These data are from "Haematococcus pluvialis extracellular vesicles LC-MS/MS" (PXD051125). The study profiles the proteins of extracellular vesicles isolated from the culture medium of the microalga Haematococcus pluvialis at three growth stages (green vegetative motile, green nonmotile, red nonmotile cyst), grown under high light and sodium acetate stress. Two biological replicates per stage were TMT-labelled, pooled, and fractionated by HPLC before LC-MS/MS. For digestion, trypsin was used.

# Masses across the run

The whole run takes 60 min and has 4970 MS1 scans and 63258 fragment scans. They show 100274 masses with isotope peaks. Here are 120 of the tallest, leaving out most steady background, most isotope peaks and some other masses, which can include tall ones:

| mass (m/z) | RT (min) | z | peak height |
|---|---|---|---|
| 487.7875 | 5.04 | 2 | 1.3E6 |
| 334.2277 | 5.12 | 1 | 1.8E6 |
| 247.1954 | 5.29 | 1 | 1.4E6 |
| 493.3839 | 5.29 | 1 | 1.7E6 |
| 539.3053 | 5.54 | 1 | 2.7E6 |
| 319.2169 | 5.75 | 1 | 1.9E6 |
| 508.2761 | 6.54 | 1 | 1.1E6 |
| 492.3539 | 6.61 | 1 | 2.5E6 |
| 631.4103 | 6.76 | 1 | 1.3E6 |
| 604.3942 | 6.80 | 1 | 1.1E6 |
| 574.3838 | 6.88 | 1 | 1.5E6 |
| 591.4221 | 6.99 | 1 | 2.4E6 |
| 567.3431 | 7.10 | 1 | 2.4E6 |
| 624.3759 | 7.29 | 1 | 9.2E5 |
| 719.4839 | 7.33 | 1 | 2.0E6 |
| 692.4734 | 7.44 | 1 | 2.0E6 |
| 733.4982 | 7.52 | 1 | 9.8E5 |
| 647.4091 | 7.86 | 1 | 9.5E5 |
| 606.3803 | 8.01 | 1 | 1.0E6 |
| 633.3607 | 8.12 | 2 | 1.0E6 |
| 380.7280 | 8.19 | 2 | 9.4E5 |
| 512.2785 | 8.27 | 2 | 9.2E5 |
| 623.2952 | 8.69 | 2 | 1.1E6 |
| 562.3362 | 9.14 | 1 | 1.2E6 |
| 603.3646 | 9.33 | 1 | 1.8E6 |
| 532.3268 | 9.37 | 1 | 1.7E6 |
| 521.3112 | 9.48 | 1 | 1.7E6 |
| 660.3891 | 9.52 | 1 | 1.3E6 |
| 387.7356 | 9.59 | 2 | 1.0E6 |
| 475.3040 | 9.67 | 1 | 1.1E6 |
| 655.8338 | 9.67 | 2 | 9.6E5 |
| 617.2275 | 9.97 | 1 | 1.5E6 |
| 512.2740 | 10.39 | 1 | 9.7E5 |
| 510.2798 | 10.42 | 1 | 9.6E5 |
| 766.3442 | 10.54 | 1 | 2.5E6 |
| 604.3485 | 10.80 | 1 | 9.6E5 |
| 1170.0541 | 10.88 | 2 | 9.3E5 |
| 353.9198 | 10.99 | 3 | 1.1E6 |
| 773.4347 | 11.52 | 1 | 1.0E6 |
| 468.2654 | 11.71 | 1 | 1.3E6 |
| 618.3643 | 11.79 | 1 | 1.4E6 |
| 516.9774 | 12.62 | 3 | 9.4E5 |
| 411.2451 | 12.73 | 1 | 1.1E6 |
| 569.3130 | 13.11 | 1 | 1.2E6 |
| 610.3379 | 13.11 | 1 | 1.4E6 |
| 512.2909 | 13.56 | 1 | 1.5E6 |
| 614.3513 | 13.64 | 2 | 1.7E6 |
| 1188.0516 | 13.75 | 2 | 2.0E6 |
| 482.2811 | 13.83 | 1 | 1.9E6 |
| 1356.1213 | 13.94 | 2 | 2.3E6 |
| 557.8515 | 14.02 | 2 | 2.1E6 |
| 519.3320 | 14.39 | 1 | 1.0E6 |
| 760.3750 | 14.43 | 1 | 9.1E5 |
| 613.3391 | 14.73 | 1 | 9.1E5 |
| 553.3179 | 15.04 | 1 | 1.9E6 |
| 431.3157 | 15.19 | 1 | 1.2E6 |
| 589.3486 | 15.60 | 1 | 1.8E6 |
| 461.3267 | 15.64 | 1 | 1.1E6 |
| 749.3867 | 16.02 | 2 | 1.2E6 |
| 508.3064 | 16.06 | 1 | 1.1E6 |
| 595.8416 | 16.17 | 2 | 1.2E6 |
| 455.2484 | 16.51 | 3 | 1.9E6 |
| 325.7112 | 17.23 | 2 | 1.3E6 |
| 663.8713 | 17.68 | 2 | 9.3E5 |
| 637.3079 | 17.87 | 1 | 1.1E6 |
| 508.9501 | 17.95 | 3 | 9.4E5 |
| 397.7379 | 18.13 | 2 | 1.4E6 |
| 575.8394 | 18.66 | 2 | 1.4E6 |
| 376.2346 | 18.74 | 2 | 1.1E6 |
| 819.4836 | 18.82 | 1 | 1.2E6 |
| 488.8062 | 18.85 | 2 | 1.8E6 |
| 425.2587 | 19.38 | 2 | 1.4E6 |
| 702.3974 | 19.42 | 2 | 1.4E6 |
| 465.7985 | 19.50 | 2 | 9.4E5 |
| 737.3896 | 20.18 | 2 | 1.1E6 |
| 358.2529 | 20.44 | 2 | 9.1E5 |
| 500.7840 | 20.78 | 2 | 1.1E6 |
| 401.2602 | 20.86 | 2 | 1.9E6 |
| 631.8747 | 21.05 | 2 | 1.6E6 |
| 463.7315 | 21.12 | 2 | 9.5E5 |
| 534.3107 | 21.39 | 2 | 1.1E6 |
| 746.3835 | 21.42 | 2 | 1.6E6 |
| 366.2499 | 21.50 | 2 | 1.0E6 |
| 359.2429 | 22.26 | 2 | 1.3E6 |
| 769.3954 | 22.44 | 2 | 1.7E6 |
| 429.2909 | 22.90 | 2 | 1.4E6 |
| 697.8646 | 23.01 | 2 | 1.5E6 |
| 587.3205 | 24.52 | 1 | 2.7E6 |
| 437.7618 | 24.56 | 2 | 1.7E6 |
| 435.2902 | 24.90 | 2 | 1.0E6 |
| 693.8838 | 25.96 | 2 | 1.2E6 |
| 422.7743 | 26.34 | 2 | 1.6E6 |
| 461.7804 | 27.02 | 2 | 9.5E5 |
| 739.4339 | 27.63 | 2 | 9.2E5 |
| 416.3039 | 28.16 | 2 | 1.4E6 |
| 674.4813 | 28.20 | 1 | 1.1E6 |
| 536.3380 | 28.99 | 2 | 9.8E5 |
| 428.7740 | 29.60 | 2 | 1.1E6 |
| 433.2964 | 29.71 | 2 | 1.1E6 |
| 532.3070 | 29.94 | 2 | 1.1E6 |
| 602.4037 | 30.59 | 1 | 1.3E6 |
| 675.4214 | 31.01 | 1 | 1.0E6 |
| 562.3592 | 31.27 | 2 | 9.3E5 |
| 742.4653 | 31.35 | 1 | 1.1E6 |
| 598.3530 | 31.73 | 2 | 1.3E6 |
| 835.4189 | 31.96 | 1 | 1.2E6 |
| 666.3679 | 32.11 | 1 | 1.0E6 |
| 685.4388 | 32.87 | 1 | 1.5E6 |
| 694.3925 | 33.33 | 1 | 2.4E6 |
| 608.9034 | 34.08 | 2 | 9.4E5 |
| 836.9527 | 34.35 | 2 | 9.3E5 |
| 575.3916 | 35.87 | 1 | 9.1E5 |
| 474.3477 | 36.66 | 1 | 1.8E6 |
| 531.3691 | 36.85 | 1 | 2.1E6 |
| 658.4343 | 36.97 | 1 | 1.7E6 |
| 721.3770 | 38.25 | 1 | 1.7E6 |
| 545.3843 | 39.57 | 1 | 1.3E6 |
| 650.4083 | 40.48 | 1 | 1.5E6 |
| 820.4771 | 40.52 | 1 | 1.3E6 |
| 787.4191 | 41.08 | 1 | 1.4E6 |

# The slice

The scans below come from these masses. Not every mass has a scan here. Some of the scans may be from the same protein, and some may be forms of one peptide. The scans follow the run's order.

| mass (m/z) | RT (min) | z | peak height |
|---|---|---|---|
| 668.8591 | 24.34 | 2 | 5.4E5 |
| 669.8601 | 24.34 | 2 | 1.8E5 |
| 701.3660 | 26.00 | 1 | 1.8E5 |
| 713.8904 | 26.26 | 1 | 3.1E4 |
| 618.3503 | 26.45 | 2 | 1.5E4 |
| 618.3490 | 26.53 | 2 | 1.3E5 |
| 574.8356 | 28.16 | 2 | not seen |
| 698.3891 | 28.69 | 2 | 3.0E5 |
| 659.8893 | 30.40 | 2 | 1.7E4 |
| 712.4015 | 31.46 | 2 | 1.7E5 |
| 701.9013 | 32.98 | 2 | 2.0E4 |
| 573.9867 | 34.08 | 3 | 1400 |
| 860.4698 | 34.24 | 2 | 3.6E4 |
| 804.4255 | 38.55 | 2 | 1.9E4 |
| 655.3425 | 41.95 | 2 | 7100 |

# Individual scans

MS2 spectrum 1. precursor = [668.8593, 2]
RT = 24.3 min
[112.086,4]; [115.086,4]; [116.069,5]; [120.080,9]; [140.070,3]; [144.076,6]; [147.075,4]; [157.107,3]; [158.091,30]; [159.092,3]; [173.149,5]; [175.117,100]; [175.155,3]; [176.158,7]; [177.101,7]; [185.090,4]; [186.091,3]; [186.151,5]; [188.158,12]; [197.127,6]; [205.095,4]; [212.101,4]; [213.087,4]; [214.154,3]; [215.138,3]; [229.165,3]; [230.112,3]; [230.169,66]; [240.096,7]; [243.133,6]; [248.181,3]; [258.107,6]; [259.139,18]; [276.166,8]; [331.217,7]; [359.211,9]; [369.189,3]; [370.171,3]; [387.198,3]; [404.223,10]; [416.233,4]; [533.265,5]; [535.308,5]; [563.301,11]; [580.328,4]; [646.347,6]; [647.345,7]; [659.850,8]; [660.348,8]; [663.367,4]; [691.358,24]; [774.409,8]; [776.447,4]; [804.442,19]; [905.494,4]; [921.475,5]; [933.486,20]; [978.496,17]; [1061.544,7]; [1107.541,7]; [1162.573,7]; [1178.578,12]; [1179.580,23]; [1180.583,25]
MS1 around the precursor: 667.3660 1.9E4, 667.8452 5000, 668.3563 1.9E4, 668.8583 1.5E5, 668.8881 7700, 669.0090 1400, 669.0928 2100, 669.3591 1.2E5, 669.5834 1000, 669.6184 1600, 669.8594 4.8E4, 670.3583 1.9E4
Putative peptide: (tmt)-EGFQIEQTR
Confidence: confident
Protein: CBS domain-containing protein (HaLaN_02028, A0A699YMF9, Haematococcus lacustris)
Annotation: R-NH3 immonium (112.086); F immonium (120.080); y1-H2O (157.107); y1-NH3 (158.091); y1 (175.117); int GF-CO (177.101); int GF (205.095); int QT-H2O (212.101); int IE-CO (215.138); int QT (230.112); tag ion (230.169); int EQ-H2O (240.096); int IE (243.133); int EQ (258.107); y2-NH3 (259.139); y2 (276.166); a1 (331.217); b1 (359.211); y3-NH3 (387.198); y3 (404.223); b2 (416.233); y4 (533.265); a3 (535.308); b3 (563.301); y5 (646.347); precursor-H2O++ (659.850); precursor-H2O++ 13C (660.348); a4 (663.367); b4 (691.358); y6 (774.409); a5 (776.447); b5 (804.442); a6 (905.494); y7 (921.475); b6 (933.486); y8 (978.496); b7 (1061.544)

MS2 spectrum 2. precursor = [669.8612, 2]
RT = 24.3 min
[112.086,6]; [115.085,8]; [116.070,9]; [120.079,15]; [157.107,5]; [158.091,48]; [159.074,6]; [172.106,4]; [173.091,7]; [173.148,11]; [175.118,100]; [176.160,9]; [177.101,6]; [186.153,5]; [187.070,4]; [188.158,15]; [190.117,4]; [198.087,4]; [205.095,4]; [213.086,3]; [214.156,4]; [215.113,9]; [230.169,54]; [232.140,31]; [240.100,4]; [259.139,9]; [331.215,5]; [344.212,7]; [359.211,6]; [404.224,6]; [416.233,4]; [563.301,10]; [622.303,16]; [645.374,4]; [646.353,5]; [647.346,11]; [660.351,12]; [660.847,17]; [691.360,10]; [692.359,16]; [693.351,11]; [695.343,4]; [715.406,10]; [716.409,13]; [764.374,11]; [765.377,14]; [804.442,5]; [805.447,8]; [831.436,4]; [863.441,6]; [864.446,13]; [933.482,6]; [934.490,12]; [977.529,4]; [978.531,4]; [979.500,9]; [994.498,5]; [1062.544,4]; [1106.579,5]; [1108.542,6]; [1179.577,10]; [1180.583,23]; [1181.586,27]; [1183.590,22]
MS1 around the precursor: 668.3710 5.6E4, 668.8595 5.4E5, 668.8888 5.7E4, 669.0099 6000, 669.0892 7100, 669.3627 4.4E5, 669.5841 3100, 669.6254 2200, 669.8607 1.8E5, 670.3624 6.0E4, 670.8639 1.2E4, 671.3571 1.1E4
Putative peptide: (tmt)-EGFQIEQTR at M+2
Confidence: confident
Protein: CBS domain-containing protein (HaLaN_02028, A0A699YMF9, Haematococcus lacustris)
Annotation: R-NH3 immonium (112.086); F immonium (120.079); y1-H2O (157.107); y1-NH3 (158.091); y1 (175.118); tag ion (230.169); y2-NH3 (259.139); a1 (331.215); b1 (359.211); y3 (404.224); b2 (416.233); b3 (563.301); y5 (646.353); b4 (691.360); b4 13C (692.359); b5 (804.442); b5 13C (805.447); b6 (933.482); b6 13C (934.490)

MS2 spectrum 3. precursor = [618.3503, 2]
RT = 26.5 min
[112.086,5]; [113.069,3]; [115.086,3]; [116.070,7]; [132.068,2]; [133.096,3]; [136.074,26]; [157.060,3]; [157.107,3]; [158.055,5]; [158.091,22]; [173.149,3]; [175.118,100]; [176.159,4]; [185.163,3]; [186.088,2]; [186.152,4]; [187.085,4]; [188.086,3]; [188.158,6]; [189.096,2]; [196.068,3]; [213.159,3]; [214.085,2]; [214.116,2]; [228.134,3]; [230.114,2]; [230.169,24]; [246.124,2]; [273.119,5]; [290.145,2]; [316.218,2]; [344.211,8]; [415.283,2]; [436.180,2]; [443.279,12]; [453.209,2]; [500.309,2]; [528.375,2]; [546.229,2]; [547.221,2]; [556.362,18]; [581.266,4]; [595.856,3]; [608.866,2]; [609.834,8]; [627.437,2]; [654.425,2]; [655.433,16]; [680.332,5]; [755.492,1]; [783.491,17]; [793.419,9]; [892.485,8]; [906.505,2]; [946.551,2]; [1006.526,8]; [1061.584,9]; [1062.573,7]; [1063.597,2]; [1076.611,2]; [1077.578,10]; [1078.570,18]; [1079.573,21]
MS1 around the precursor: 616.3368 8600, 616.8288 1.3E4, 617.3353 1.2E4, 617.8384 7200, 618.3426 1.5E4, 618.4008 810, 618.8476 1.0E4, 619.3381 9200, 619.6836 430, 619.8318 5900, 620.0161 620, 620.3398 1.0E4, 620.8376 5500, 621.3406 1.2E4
Putative peptide: (tmt)-NVLVQYDR
Confidence: confident
Protein: Peptidase A1 domain-containing protein (HaLaN_23580, A0A6A0A1R3, Haematococcus lacustris)
Annotation: R-NH3 immonium (112.086); Y immonium (136.074); y1-H2O (157.107); y1-NH3 (158.091); y1 (175.118); int VL-CO (185.163); int VL (213.159); int VQ (228.134); tag ion (230.169); y2-NH3 (273.119); y2 (290.145); a1 (316.218); b1 (344.211); a2 (415.283); y3-NH3 (436.180); b2 (443.279); y3 (453.209); b3 (556.362); y4 (581.266); precursor-NH3++ (609.834); a4 (627.437); b4 (655.433); y5 (680.332); a5 (755.492); b5 (783.491); y6 (793.419); y7 (892.485); b6 (946.551); b7 (1061.584)

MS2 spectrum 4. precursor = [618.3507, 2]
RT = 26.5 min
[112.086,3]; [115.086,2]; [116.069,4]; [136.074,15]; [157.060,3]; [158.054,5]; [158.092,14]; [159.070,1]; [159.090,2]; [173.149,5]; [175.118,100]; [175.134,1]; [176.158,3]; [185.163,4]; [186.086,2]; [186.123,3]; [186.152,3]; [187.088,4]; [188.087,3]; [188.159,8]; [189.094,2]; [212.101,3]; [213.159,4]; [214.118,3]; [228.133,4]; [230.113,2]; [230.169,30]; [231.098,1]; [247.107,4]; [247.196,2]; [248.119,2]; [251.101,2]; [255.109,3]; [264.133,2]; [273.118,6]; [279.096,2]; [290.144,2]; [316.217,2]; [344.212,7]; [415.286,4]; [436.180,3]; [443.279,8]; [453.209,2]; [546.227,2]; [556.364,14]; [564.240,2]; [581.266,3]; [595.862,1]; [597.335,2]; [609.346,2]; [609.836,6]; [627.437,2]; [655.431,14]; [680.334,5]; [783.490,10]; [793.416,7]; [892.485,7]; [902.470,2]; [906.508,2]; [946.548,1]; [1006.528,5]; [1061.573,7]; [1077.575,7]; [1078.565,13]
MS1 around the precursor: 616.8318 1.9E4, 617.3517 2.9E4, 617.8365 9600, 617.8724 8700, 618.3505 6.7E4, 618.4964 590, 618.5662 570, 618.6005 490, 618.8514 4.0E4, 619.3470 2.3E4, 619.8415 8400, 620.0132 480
The same precursor as scan 3 and at about the same time. Recurring here: that scan's b7, y1, y2, y3, y4, y5, y6 and y7.
Putative peptide: (tmt)-NVLVQYDR
Confidence: confident
Protein: Peptidase A1 domain-containing protein (HaLaN_23580, A0A6A0A1R3, Haematococcus lacustris)
Annotation: R-NH3 immonium (112.086); Y immonium (136.074); y1-NH3 (158.092); y1 (175.118); int VL-CO (185.163); int VL (213.159); int VQ (228.133); tag ion (230.169); int YD-CO (251.101); y2-NH3 (273.118); int YD (279.096); y2 (290.144); a1 (316.217); b1 (344.212); a2 (415.286); y3-NH3 (436.180); b2 (443.279); y3 (453.209); b3 (556.364); y4-NH3 (564.240); y4 (581.266); precursor-H2O++ (609.346); precursor-NH3++ (609.836); a4 (627.437); b4 (655.431); y5 (680.334); b5 (783.490); y6 (793.416); y7 (892.485); b6 (946.548); b7 (1061.573)

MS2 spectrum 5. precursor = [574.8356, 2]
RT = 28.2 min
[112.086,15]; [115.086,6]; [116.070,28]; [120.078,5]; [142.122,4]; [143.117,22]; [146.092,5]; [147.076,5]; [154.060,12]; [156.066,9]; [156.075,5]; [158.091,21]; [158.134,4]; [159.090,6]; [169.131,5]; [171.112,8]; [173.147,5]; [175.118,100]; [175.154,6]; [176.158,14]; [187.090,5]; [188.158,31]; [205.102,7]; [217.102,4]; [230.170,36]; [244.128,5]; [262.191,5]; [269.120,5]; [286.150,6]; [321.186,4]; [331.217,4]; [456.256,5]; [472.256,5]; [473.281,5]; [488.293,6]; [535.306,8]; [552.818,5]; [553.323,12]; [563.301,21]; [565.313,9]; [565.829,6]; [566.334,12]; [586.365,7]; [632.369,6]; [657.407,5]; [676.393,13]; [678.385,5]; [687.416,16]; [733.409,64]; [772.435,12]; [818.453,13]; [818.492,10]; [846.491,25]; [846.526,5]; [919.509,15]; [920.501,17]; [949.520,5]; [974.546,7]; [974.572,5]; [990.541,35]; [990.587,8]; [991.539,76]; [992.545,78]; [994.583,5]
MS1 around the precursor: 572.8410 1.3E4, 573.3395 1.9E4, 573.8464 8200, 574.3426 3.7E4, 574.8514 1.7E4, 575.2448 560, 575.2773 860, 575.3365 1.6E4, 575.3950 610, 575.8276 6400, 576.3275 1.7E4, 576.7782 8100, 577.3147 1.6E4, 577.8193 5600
Putative peptide: (tmt)-TMTLGIQR
Confidence: probable
Protein: ABC transporter domain-containing protein (HaLaN_00946, A0A699YHH0, Haematococcus lacustris)
Annotation: R-NH3 immonium (112.086); y1-NH3 (158.091); y1 (175.118); tag ion (230.170); y2-NH3 (286.150); b1 (331.217); y4-NH3 (456.256); y4 (473.281); a3 (535.306); b3 (563.301); precursor-H2O++ (565.829); y5 (586.365); b4 (676.393); y6 (687.416); b5 (733.409); y7 (818.453); a6 (818.492); b6 (846.491); b7 (974.546)

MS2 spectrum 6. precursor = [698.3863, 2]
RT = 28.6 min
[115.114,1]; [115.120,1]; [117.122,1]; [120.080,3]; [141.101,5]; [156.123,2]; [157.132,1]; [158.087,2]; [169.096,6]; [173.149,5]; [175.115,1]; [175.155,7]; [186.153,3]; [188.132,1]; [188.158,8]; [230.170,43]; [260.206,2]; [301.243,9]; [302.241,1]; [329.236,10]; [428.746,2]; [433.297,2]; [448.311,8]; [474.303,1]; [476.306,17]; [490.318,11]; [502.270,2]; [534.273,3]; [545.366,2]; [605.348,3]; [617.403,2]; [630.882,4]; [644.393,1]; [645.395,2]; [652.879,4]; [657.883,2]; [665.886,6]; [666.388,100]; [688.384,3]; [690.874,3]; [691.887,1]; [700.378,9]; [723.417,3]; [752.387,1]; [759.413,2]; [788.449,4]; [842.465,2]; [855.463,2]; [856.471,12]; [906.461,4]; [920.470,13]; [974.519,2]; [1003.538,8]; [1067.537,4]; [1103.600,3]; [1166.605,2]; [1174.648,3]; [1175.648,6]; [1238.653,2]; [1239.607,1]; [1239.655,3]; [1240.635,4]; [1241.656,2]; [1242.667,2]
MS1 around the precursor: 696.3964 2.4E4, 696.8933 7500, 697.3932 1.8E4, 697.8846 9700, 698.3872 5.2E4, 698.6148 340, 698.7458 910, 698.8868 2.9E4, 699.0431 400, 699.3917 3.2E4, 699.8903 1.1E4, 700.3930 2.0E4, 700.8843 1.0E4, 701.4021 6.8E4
Putative peptide: (tmt)-VFPAM(ox)DGGK(tmt)
Confidence: confident
Protein: ABC transporter domain-containing protein (HaLaN_00946, A0A699YHH0, Haematococcus lacustris)
Annotation: F immonium (120.080); tag ion (230.170); a1 (301.243); b1 (329.236); y2 (433.297); a2 (448.311); b2 (476.306); y3 (490.318); y8++ (534.273); a3 (545.366); y4 (605.348); b4 (644.393); precursor-CH4SO++ (666.388); y5-CH4SO (688.384); y5 (752.387); b6-CH4SO (842.465); y7-CH4SO (856.471); b6 (906.461); y7 (920.470); y8-CH4SO (1003.538); y8 (1067.537)

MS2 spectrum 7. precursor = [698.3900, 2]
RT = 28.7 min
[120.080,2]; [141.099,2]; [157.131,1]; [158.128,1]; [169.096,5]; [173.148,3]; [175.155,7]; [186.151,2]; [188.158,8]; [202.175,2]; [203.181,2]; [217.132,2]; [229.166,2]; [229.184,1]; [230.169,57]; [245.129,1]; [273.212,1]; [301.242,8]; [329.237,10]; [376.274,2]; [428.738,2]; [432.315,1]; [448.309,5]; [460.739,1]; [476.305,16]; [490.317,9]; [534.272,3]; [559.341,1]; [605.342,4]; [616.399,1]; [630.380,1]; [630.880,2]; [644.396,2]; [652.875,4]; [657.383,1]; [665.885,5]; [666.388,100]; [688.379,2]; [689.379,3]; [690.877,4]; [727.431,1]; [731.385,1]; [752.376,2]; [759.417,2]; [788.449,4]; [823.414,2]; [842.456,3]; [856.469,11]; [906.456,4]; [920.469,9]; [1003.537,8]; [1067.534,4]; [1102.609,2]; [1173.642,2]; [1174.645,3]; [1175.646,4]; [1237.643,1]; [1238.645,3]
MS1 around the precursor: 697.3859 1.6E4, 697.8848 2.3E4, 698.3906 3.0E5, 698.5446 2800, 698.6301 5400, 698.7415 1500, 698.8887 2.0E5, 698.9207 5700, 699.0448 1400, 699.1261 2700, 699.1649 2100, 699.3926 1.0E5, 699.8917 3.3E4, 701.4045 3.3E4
The same precursor as scan 6 and at about the same time. Recurring here: scan 6's b4, b6, y3, y4, y5, y7, y8 and y8++.
Putative peptide: (tmt)-VFPAM(ox)DGGK(tmt)
Confidence: confident
Protein: ABC transporter domain-containing protein (HaLaN_00946, A0A699YHH0, Haematococcus lacustris)
Annotation: F immonium (120.080); tag ion (230.169); a1 (301.242); b1 (329.237); y1 (376.274); y7-CH4SO++ (428.738); a2 (448.309); y7++ (460.739); b2 (476.305); y3 (490.317); y8++ (534.272); y4 (605.342); a4 (616.399); b4 (644.396); precursor-CH4SO++ (666.388); y5-CH4SO (688.379); precursor-H2O++ (689.379); b5-CH4SO (727.431); y5 (752.376); y6-CH4SO (759.417); y6 (823.414); b6-CH4SO (842.456); y7-CH4SO (856.469); b6 (906.456); y7 (920.469); y8-CH4SO (1003.537); y8 (1067.534)

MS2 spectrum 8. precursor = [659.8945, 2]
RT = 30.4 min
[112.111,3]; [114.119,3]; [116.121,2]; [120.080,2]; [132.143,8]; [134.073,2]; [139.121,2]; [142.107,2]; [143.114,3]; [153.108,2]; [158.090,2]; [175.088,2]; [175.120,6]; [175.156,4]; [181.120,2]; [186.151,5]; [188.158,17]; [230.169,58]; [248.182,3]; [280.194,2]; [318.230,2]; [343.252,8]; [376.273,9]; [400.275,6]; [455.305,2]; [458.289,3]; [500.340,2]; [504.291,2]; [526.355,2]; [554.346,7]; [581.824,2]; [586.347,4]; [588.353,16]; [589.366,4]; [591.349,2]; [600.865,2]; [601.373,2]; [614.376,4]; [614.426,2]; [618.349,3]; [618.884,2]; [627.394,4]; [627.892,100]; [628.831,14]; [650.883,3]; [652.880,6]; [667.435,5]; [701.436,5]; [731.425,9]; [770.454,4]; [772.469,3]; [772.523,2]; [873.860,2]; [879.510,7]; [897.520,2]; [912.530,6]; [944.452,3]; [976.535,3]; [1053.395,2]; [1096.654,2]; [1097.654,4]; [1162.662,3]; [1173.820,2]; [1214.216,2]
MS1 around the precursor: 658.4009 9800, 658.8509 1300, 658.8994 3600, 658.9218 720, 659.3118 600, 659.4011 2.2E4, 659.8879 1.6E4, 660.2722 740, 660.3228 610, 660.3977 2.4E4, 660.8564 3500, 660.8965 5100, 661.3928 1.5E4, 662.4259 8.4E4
Putative peptide: (tmt)-LGM(ox)AIPDK(tmt)
Confidence: confident
Protein: Aamy domain-containing protein (HaLaN_21989, A0A699ZQN8, Haematococcus lacustris)
Annotation: tag ion (230.169); b1 (343.252); y1 (376.273); b2 (400.275); b4-CH4SO (554.346); y3 (588.353); b4 (618.349); precursor-CH4SO++ (627.892); precursor-H2O++ (650.883); b5-CH4SO (667.435); y4 (701.436); b5 (731.425); y5 (772.469); b7-CH4SO (879.510); y7-CH4SO (912.530); y7 (976.535)

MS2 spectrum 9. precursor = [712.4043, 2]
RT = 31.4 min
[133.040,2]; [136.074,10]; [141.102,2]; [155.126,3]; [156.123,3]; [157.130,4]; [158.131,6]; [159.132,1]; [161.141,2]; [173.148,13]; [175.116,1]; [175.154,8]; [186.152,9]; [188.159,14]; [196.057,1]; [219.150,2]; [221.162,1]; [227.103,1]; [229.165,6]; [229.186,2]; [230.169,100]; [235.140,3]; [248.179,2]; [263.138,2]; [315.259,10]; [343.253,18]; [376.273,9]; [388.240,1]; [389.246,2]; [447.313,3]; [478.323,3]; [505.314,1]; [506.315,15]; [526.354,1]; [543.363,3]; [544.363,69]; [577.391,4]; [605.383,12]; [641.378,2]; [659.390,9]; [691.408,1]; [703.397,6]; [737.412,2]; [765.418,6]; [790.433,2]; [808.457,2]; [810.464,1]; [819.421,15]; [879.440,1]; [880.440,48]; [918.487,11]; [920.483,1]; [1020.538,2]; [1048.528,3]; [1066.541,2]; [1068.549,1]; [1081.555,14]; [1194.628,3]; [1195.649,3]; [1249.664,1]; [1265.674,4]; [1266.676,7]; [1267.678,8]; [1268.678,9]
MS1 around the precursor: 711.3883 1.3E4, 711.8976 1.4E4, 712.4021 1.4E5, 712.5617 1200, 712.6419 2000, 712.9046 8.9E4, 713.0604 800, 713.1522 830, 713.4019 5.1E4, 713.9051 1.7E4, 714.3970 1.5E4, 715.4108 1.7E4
Putative peptide: (tmt)-IYVC(cam)DPAK(tmt)
Confidence: confident
Protein: CBS domain-containing protein (HaLaN_02028, A0A699YMF9, Haematococcus lacustris)
Annotation: Y immonium (136.074); tag ion (230.169); int YV (263.138); a1 (315.259); b1 (343.253); y1 (376.273); y2 (447.313); a2 (478.323); b2 (506.315); y3-H2O (526.354); y3 (544.363); a3 (577.391); b3 (605.383); y4-H2O (641.378); y4 (659.390); precursor-H2O++ (703.397); b4 (765.418); y5 (819.421); b5 (880.440); y6 (918.487); a7 (1020.538); b7 (1048.528); y7 (1081.555)

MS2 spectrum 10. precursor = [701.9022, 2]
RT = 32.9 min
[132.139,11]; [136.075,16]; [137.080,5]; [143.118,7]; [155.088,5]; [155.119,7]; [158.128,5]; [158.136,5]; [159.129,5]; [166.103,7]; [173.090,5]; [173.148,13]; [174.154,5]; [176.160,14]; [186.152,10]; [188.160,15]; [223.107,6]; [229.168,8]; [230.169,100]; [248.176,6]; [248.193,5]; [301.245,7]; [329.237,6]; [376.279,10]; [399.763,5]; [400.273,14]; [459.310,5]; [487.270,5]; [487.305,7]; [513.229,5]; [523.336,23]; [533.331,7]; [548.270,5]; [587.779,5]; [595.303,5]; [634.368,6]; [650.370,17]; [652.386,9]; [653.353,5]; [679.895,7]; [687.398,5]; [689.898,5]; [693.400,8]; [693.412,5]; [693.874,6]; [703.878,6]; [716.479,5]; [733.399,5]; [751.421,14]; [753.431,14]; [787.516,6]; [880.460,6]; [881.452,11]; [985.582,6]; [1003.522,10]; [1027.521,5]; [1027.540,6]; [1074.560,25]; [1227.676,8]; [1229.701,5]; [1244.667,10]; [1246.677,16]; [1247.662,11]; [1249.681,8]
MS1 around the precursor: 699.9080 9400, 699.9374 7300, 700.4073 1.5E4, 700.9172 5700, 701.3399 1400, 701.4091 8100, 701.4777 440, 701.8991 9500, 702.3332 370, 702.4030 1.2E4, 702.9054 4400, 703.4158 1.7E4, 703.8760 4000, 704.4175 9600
Putative peptide: (tmt)-VASYTEFK(tmt)
Confidence: confident
Protein: Aamy domain-containing protein (HaLaN_21989, A0A699ZQN8, Haematococcus lacustris)
Annotation: Y immonium (136.075); tag ion (230.169); a1 (301.245); b1 (329.237); y1 (376.279); b2 (400.273); a3 (459.310); b3 (487.305); y2 (523.336); y3-H2O (634.368); b4 (650.370); y3 (652.386); precursor-NH3++ (693.400); b5-H2O (733.399); b5 (751.421); y4 (753.431); b6 (880.460); y6 (1003.522); b7 (1027.521); y7 (1074.560)

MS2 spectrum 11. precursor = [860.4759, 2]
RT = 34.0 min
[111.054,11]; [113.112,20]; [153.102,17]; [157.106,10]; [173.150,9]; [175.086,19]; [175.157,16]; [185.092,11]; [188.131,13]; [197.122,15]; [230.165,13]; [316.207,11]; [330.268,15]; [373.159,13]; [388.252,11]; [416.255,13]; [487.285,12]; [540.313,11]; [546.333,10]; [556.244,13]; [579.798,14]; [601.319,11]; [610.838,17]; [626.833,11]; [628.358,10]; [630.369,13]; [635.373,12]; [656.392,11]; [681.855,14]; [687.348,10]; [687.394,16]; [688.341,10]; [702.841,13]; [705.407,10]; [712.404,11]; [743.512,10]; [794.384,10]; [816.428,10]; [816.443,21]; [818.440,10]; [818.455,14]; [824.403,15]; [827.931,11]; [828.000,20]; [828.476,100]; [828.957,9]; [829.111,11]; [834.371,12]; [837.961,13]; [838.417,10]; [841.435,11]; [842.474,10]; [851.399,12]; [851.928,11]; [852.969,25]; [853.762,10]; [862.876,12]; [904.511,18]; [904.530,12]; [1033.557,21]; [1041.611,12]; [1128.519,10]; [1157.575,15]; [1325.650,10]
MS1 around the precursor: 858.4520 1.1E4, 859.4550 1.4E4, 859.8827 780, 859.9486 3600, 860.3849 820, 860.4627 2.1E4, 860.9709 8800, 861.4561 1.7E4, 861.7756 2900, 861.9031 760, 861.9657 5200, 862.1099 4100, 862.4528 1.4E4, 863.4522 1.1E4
Putative peptide: (tmt)-WATVEPGVM(ox)GAK(tmt)
Confidence: possible
Other contenders: (tmt)-WATVEP(ox)GVMGAK(tmt) (possible)
These differ only in where the modification sits.
Protein: Aamy domain-containing protein (HaLaN_21989, A0A699ZQN8, Haematococcus lacustris)
Annotation for the first candidate: a1 (388.252); b1 (416.255); b2 (487.285); b4 (687.394); b5 (816.443); precursor-CH4SO++ (828.476); y7 (904.511); y8 (1033.557)

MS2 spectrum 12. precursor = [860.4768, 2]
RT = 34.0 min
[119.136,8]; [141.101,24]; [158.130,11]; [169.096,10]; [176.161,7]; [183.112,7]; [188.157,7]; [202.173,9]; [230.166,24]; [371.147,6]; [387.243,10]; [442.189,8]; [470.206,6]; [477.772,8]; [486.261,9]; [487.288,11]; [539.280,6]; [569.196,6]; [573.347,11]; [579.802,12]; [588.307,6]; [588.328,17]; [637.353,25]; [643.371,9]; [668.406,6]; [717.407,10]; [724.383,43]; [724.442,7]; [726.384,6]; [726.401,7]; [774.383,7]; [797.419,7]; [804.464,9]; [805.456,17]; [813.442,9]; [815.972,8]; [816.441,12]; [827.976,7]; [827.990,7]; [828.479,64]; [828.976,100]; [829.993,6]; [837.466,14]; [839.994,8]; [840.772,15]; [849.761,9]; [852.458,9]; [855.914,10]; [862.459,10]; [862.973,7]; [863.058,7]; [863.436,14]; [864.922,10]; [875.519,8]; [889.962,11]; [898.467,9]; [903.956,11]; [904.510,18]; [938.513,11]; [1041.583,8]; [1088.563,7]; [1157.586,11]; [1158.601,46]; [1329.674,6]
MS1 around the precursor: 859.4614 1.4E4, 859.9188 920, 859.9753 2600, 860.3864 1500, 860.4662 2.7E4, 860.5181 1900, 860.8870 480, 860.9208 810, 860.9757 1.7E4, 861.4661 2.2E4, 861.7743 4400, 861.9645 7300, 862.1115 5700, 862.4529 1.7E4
Putative peptide: (tmt)-WATVEPGVM(ox)GAK(tmt)
Confidence: probable
Protein: Aamy domain-containing protein (HaLaN_21989, A0A699ZQN8, Haematococcus lacustris)
Annotation: b2 (487.288); b3 (588.328); b5 (816.441); precursor-CH4SO++ (828.479); precursor-CH4SO++ 13C (828.976); y7 (904.510)

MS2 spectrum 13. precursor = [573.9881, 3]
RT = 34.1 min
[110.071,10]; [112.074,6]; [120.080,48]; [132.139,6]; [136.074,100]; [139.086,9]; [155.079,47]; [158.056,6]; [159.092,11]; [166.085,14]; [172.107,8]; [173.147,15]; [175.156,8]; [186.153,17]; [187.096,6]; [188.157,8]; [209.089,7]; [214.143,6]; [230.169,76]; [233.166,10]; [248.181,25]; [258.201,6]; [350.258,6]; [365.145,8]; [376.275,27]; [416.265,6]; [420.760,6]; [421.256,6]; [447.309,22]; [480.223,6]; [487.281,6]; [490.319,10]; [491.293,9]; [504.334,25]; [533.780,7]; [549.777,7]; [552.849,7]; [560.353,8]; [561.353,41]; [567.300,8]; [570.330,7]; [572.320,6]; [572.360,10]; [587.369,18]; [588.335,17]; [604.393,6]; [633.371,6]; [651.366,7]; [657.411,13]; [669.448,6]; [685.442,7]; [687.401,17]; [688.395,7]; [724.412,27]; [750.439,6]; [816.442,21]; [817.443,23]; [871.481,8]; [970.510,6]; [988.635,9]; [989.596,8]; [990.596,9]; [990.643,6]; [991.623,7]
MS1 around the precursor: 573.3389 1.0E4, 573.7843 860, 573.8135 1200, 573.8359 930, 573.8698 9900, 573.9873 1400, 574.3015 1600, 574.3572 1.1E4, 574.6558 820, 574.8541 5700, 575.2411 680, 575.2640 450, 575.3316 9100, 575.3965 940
The same neutral mass as scan 12, in a different charge state and at about the same time. Recurring here: that scan's b2, b3 and b5.
Putative peptide: (tmt)-WATVEPGVM(ox)GAK(tmt)
Confidence: confident
Protein: Aamy domain-containing protein (HaLaN_21989, A0A699ZQN8, Haematococcus lacustris)
Annotation: W immonium (159.092); tag ion (230.169); y1 (376.275); y2 (447.309); b2 (487.281); y3 (504.334); b3-H2O (570.330); y4-CH4SO (587.369); b3 (588.335); y4 (651.366); b4 (687.401); y5 (750.439); b5 (816.442); b7 (970.510)

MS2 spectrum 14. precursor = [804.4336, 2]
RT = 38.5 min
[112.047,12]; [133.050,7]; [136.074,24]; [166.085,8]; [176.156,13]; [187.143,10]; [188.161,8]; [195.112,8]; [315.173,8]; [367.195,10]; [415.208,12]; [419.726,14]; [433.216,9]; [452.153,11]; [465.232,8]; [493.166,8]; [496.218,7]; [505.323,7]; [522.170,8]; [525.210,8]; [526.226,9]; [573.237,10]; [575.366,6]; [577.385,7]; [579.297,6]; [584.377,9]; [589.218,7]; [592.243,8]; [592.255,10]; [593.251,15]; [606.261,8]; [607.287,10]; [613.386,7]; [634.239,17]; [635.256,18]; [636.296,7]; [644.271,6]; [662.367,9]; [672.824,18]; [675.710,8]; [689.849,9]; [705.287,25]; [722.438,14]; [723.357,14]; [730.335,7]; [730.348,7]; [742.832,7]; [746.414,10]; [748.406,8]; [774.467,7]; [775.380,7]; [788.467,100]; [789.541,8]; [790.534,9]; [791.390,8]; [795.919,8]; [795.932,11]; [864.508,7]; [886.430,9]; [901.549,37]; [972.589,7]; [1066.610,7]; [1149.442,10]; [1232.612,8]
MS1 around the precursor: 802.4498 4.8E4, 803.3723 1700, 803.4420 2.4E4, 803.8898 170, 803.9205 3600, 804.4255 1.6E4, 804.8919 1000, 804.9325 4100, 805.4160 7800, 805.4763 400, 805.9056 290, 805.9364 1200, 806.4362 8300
Putative peptide: (tmt)-LYC(cam)GYFQAK(tmt)
Confidence: possible
Protein: ABC transporter domain-containing protein (HaLaN_00946, A0A699YHH0, Haematococcus lacustris), if the peptide is right
Annotation: Y immonium (136.074); y3 (575.366); y4 (722.438); b4 (723.357); precursor-NH3++ (795.919); b5 (886.430); b8 (1232.612)

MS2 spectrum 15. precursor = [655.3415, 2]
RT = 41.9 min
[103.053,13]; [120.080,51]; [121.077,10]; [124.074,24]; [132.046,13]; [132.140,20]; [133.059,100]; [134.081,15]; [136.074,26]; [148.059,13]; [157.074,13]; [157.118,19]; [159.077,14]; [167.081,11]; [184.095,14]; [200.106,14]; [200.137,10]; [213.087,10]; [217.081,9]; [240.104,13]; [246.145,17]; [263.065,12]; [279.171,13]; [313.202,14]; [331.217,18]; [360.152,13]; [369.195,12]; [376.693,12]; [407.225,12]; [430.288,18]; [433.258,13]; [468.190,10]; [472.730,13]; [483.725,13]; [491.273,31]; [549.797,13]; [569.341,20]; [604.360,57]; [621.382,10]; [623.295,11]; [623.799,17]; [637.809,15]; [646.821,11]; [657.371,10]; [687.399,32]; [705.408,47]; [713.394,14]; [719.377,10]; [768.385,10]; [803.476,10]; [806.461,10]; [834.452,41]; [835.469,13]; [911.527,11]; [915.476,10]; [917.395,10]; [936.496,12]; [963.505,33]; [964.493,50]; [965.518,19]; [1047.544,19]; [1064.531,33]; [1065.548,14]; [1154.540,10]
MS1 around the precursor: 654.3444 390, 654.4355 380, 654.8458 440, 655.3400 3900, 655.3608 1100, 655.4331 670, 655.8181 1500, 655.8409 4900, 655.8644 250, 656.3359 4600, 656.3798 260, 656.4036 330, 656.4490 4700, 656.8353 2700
Putative peptide: (tmt)-NFLTEETLN
Confidence: confident
Protein: CBS domain-containing protein (HaLaN_02028, A0A699YMF9, Haematococcus lacustris)
Annotation: F immonium (120.080); y1 (133.059); y2 (246.145); b2 (491.273); b3 (604.360); precursor-NH3++ (646.821); b4-H2O (687.399); b4 (705.408); b5 (834.452); b6 (963.505); b7 (1064.531)

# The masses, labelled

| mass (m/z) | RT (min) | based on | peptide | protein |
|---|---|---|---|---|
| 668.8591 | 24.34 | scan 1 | (tmt)-EGFQIEQTR | CBS domain-containing protein (A0A699YMF9) |
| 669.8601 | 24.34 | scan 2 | (tmt)-EGFQIEQTR at M+2 | CBS domain-containing protein (A0A699YMF9) |
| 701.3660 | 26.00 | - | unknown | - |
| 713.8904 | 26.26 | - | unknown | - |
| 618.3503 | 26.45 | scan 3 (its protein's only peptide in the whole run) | (tmt)-NVLVQYDR | Peptidase A1 domain-containing protein (A0A6A0A1R3) (rests on one peptide) |
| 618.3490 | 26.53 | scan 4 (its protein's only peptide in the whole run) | (tmt)-NVLVQYDR | Peptidase A1 domain-containing protein (A0A6A0A1R3) (rests on one peptide) |
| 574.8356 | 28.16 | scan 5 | (tmt)-TMTLGIQR | ABC transporter domain-containing protein (A0A699YHH0) |
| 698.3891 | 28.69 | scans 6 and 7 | (tmt)-VFPAM(ox)DGGK(tmt) | ABC transporter domain-containing protein (A0A699YHH0) |
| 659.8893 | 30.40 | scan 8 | (tmt)-LGM(ox)AIPDK(tmt) | Aamy domain-containing protein (A0A699ZQN8) |
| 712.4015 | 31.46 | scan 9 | (tmt)-IYVC(cam)DPAK(tmt) | CBS domain-containing protein (A0A699YMF9) |
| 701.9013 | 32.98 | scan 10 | (tmt)-VASYTEFK(tmt) | Aamy domain-containing protein (A0A699ZQN8) |
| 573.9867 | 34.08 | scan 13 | (tmt)-WATVEPGVM(ox)GAK(tmt) | Aamy domain-containing protein (A0A699ZQN8) |
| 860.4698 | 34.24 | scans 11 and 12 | (tmt)-WATVEPGVM(ox)GAK(tmt) | Aamy domain-containing protein (A0A699ZQN8) |
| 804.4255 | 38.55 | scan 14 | (tmt)-LYC(cam)GYFQAK(tmt) (uncertain) | ABC transporter domain-containing protein (A0A699YHH0), if the peptide is right |
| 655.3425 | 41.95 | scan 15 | (tmt)-NFLTEETLN | CBS domain-containing protein (A0A699YMF9) |

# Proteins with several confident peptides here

- Scans 1, 2, 9 and 15: 3 peptides of CBS domain-containing protein (HaLaN_02028, A0A699YMF9, Haematococcus lacustris). These scans cover residues 12-20, 138-146 and 151-158 of its 1035 residues.
- Scans 5, 6 and 7: 2 peptides of ABC transporter domain-containing protein (HaLaN_00946, A0A699YHH0, Haematococcus lacustris). These scans cover residues 540-548 and 555-562 of its 640 residues. Scan 14 may belong here too.
- Scans 8, 10, 11, 12 and 13: 3 peptides of Aamy domain-containing protein (HaLaN_21989, A0A699ZQN8, Haematococcus lacustris). These scans cover residues 153-164, 207-214 and 293-300 of its 304 residues.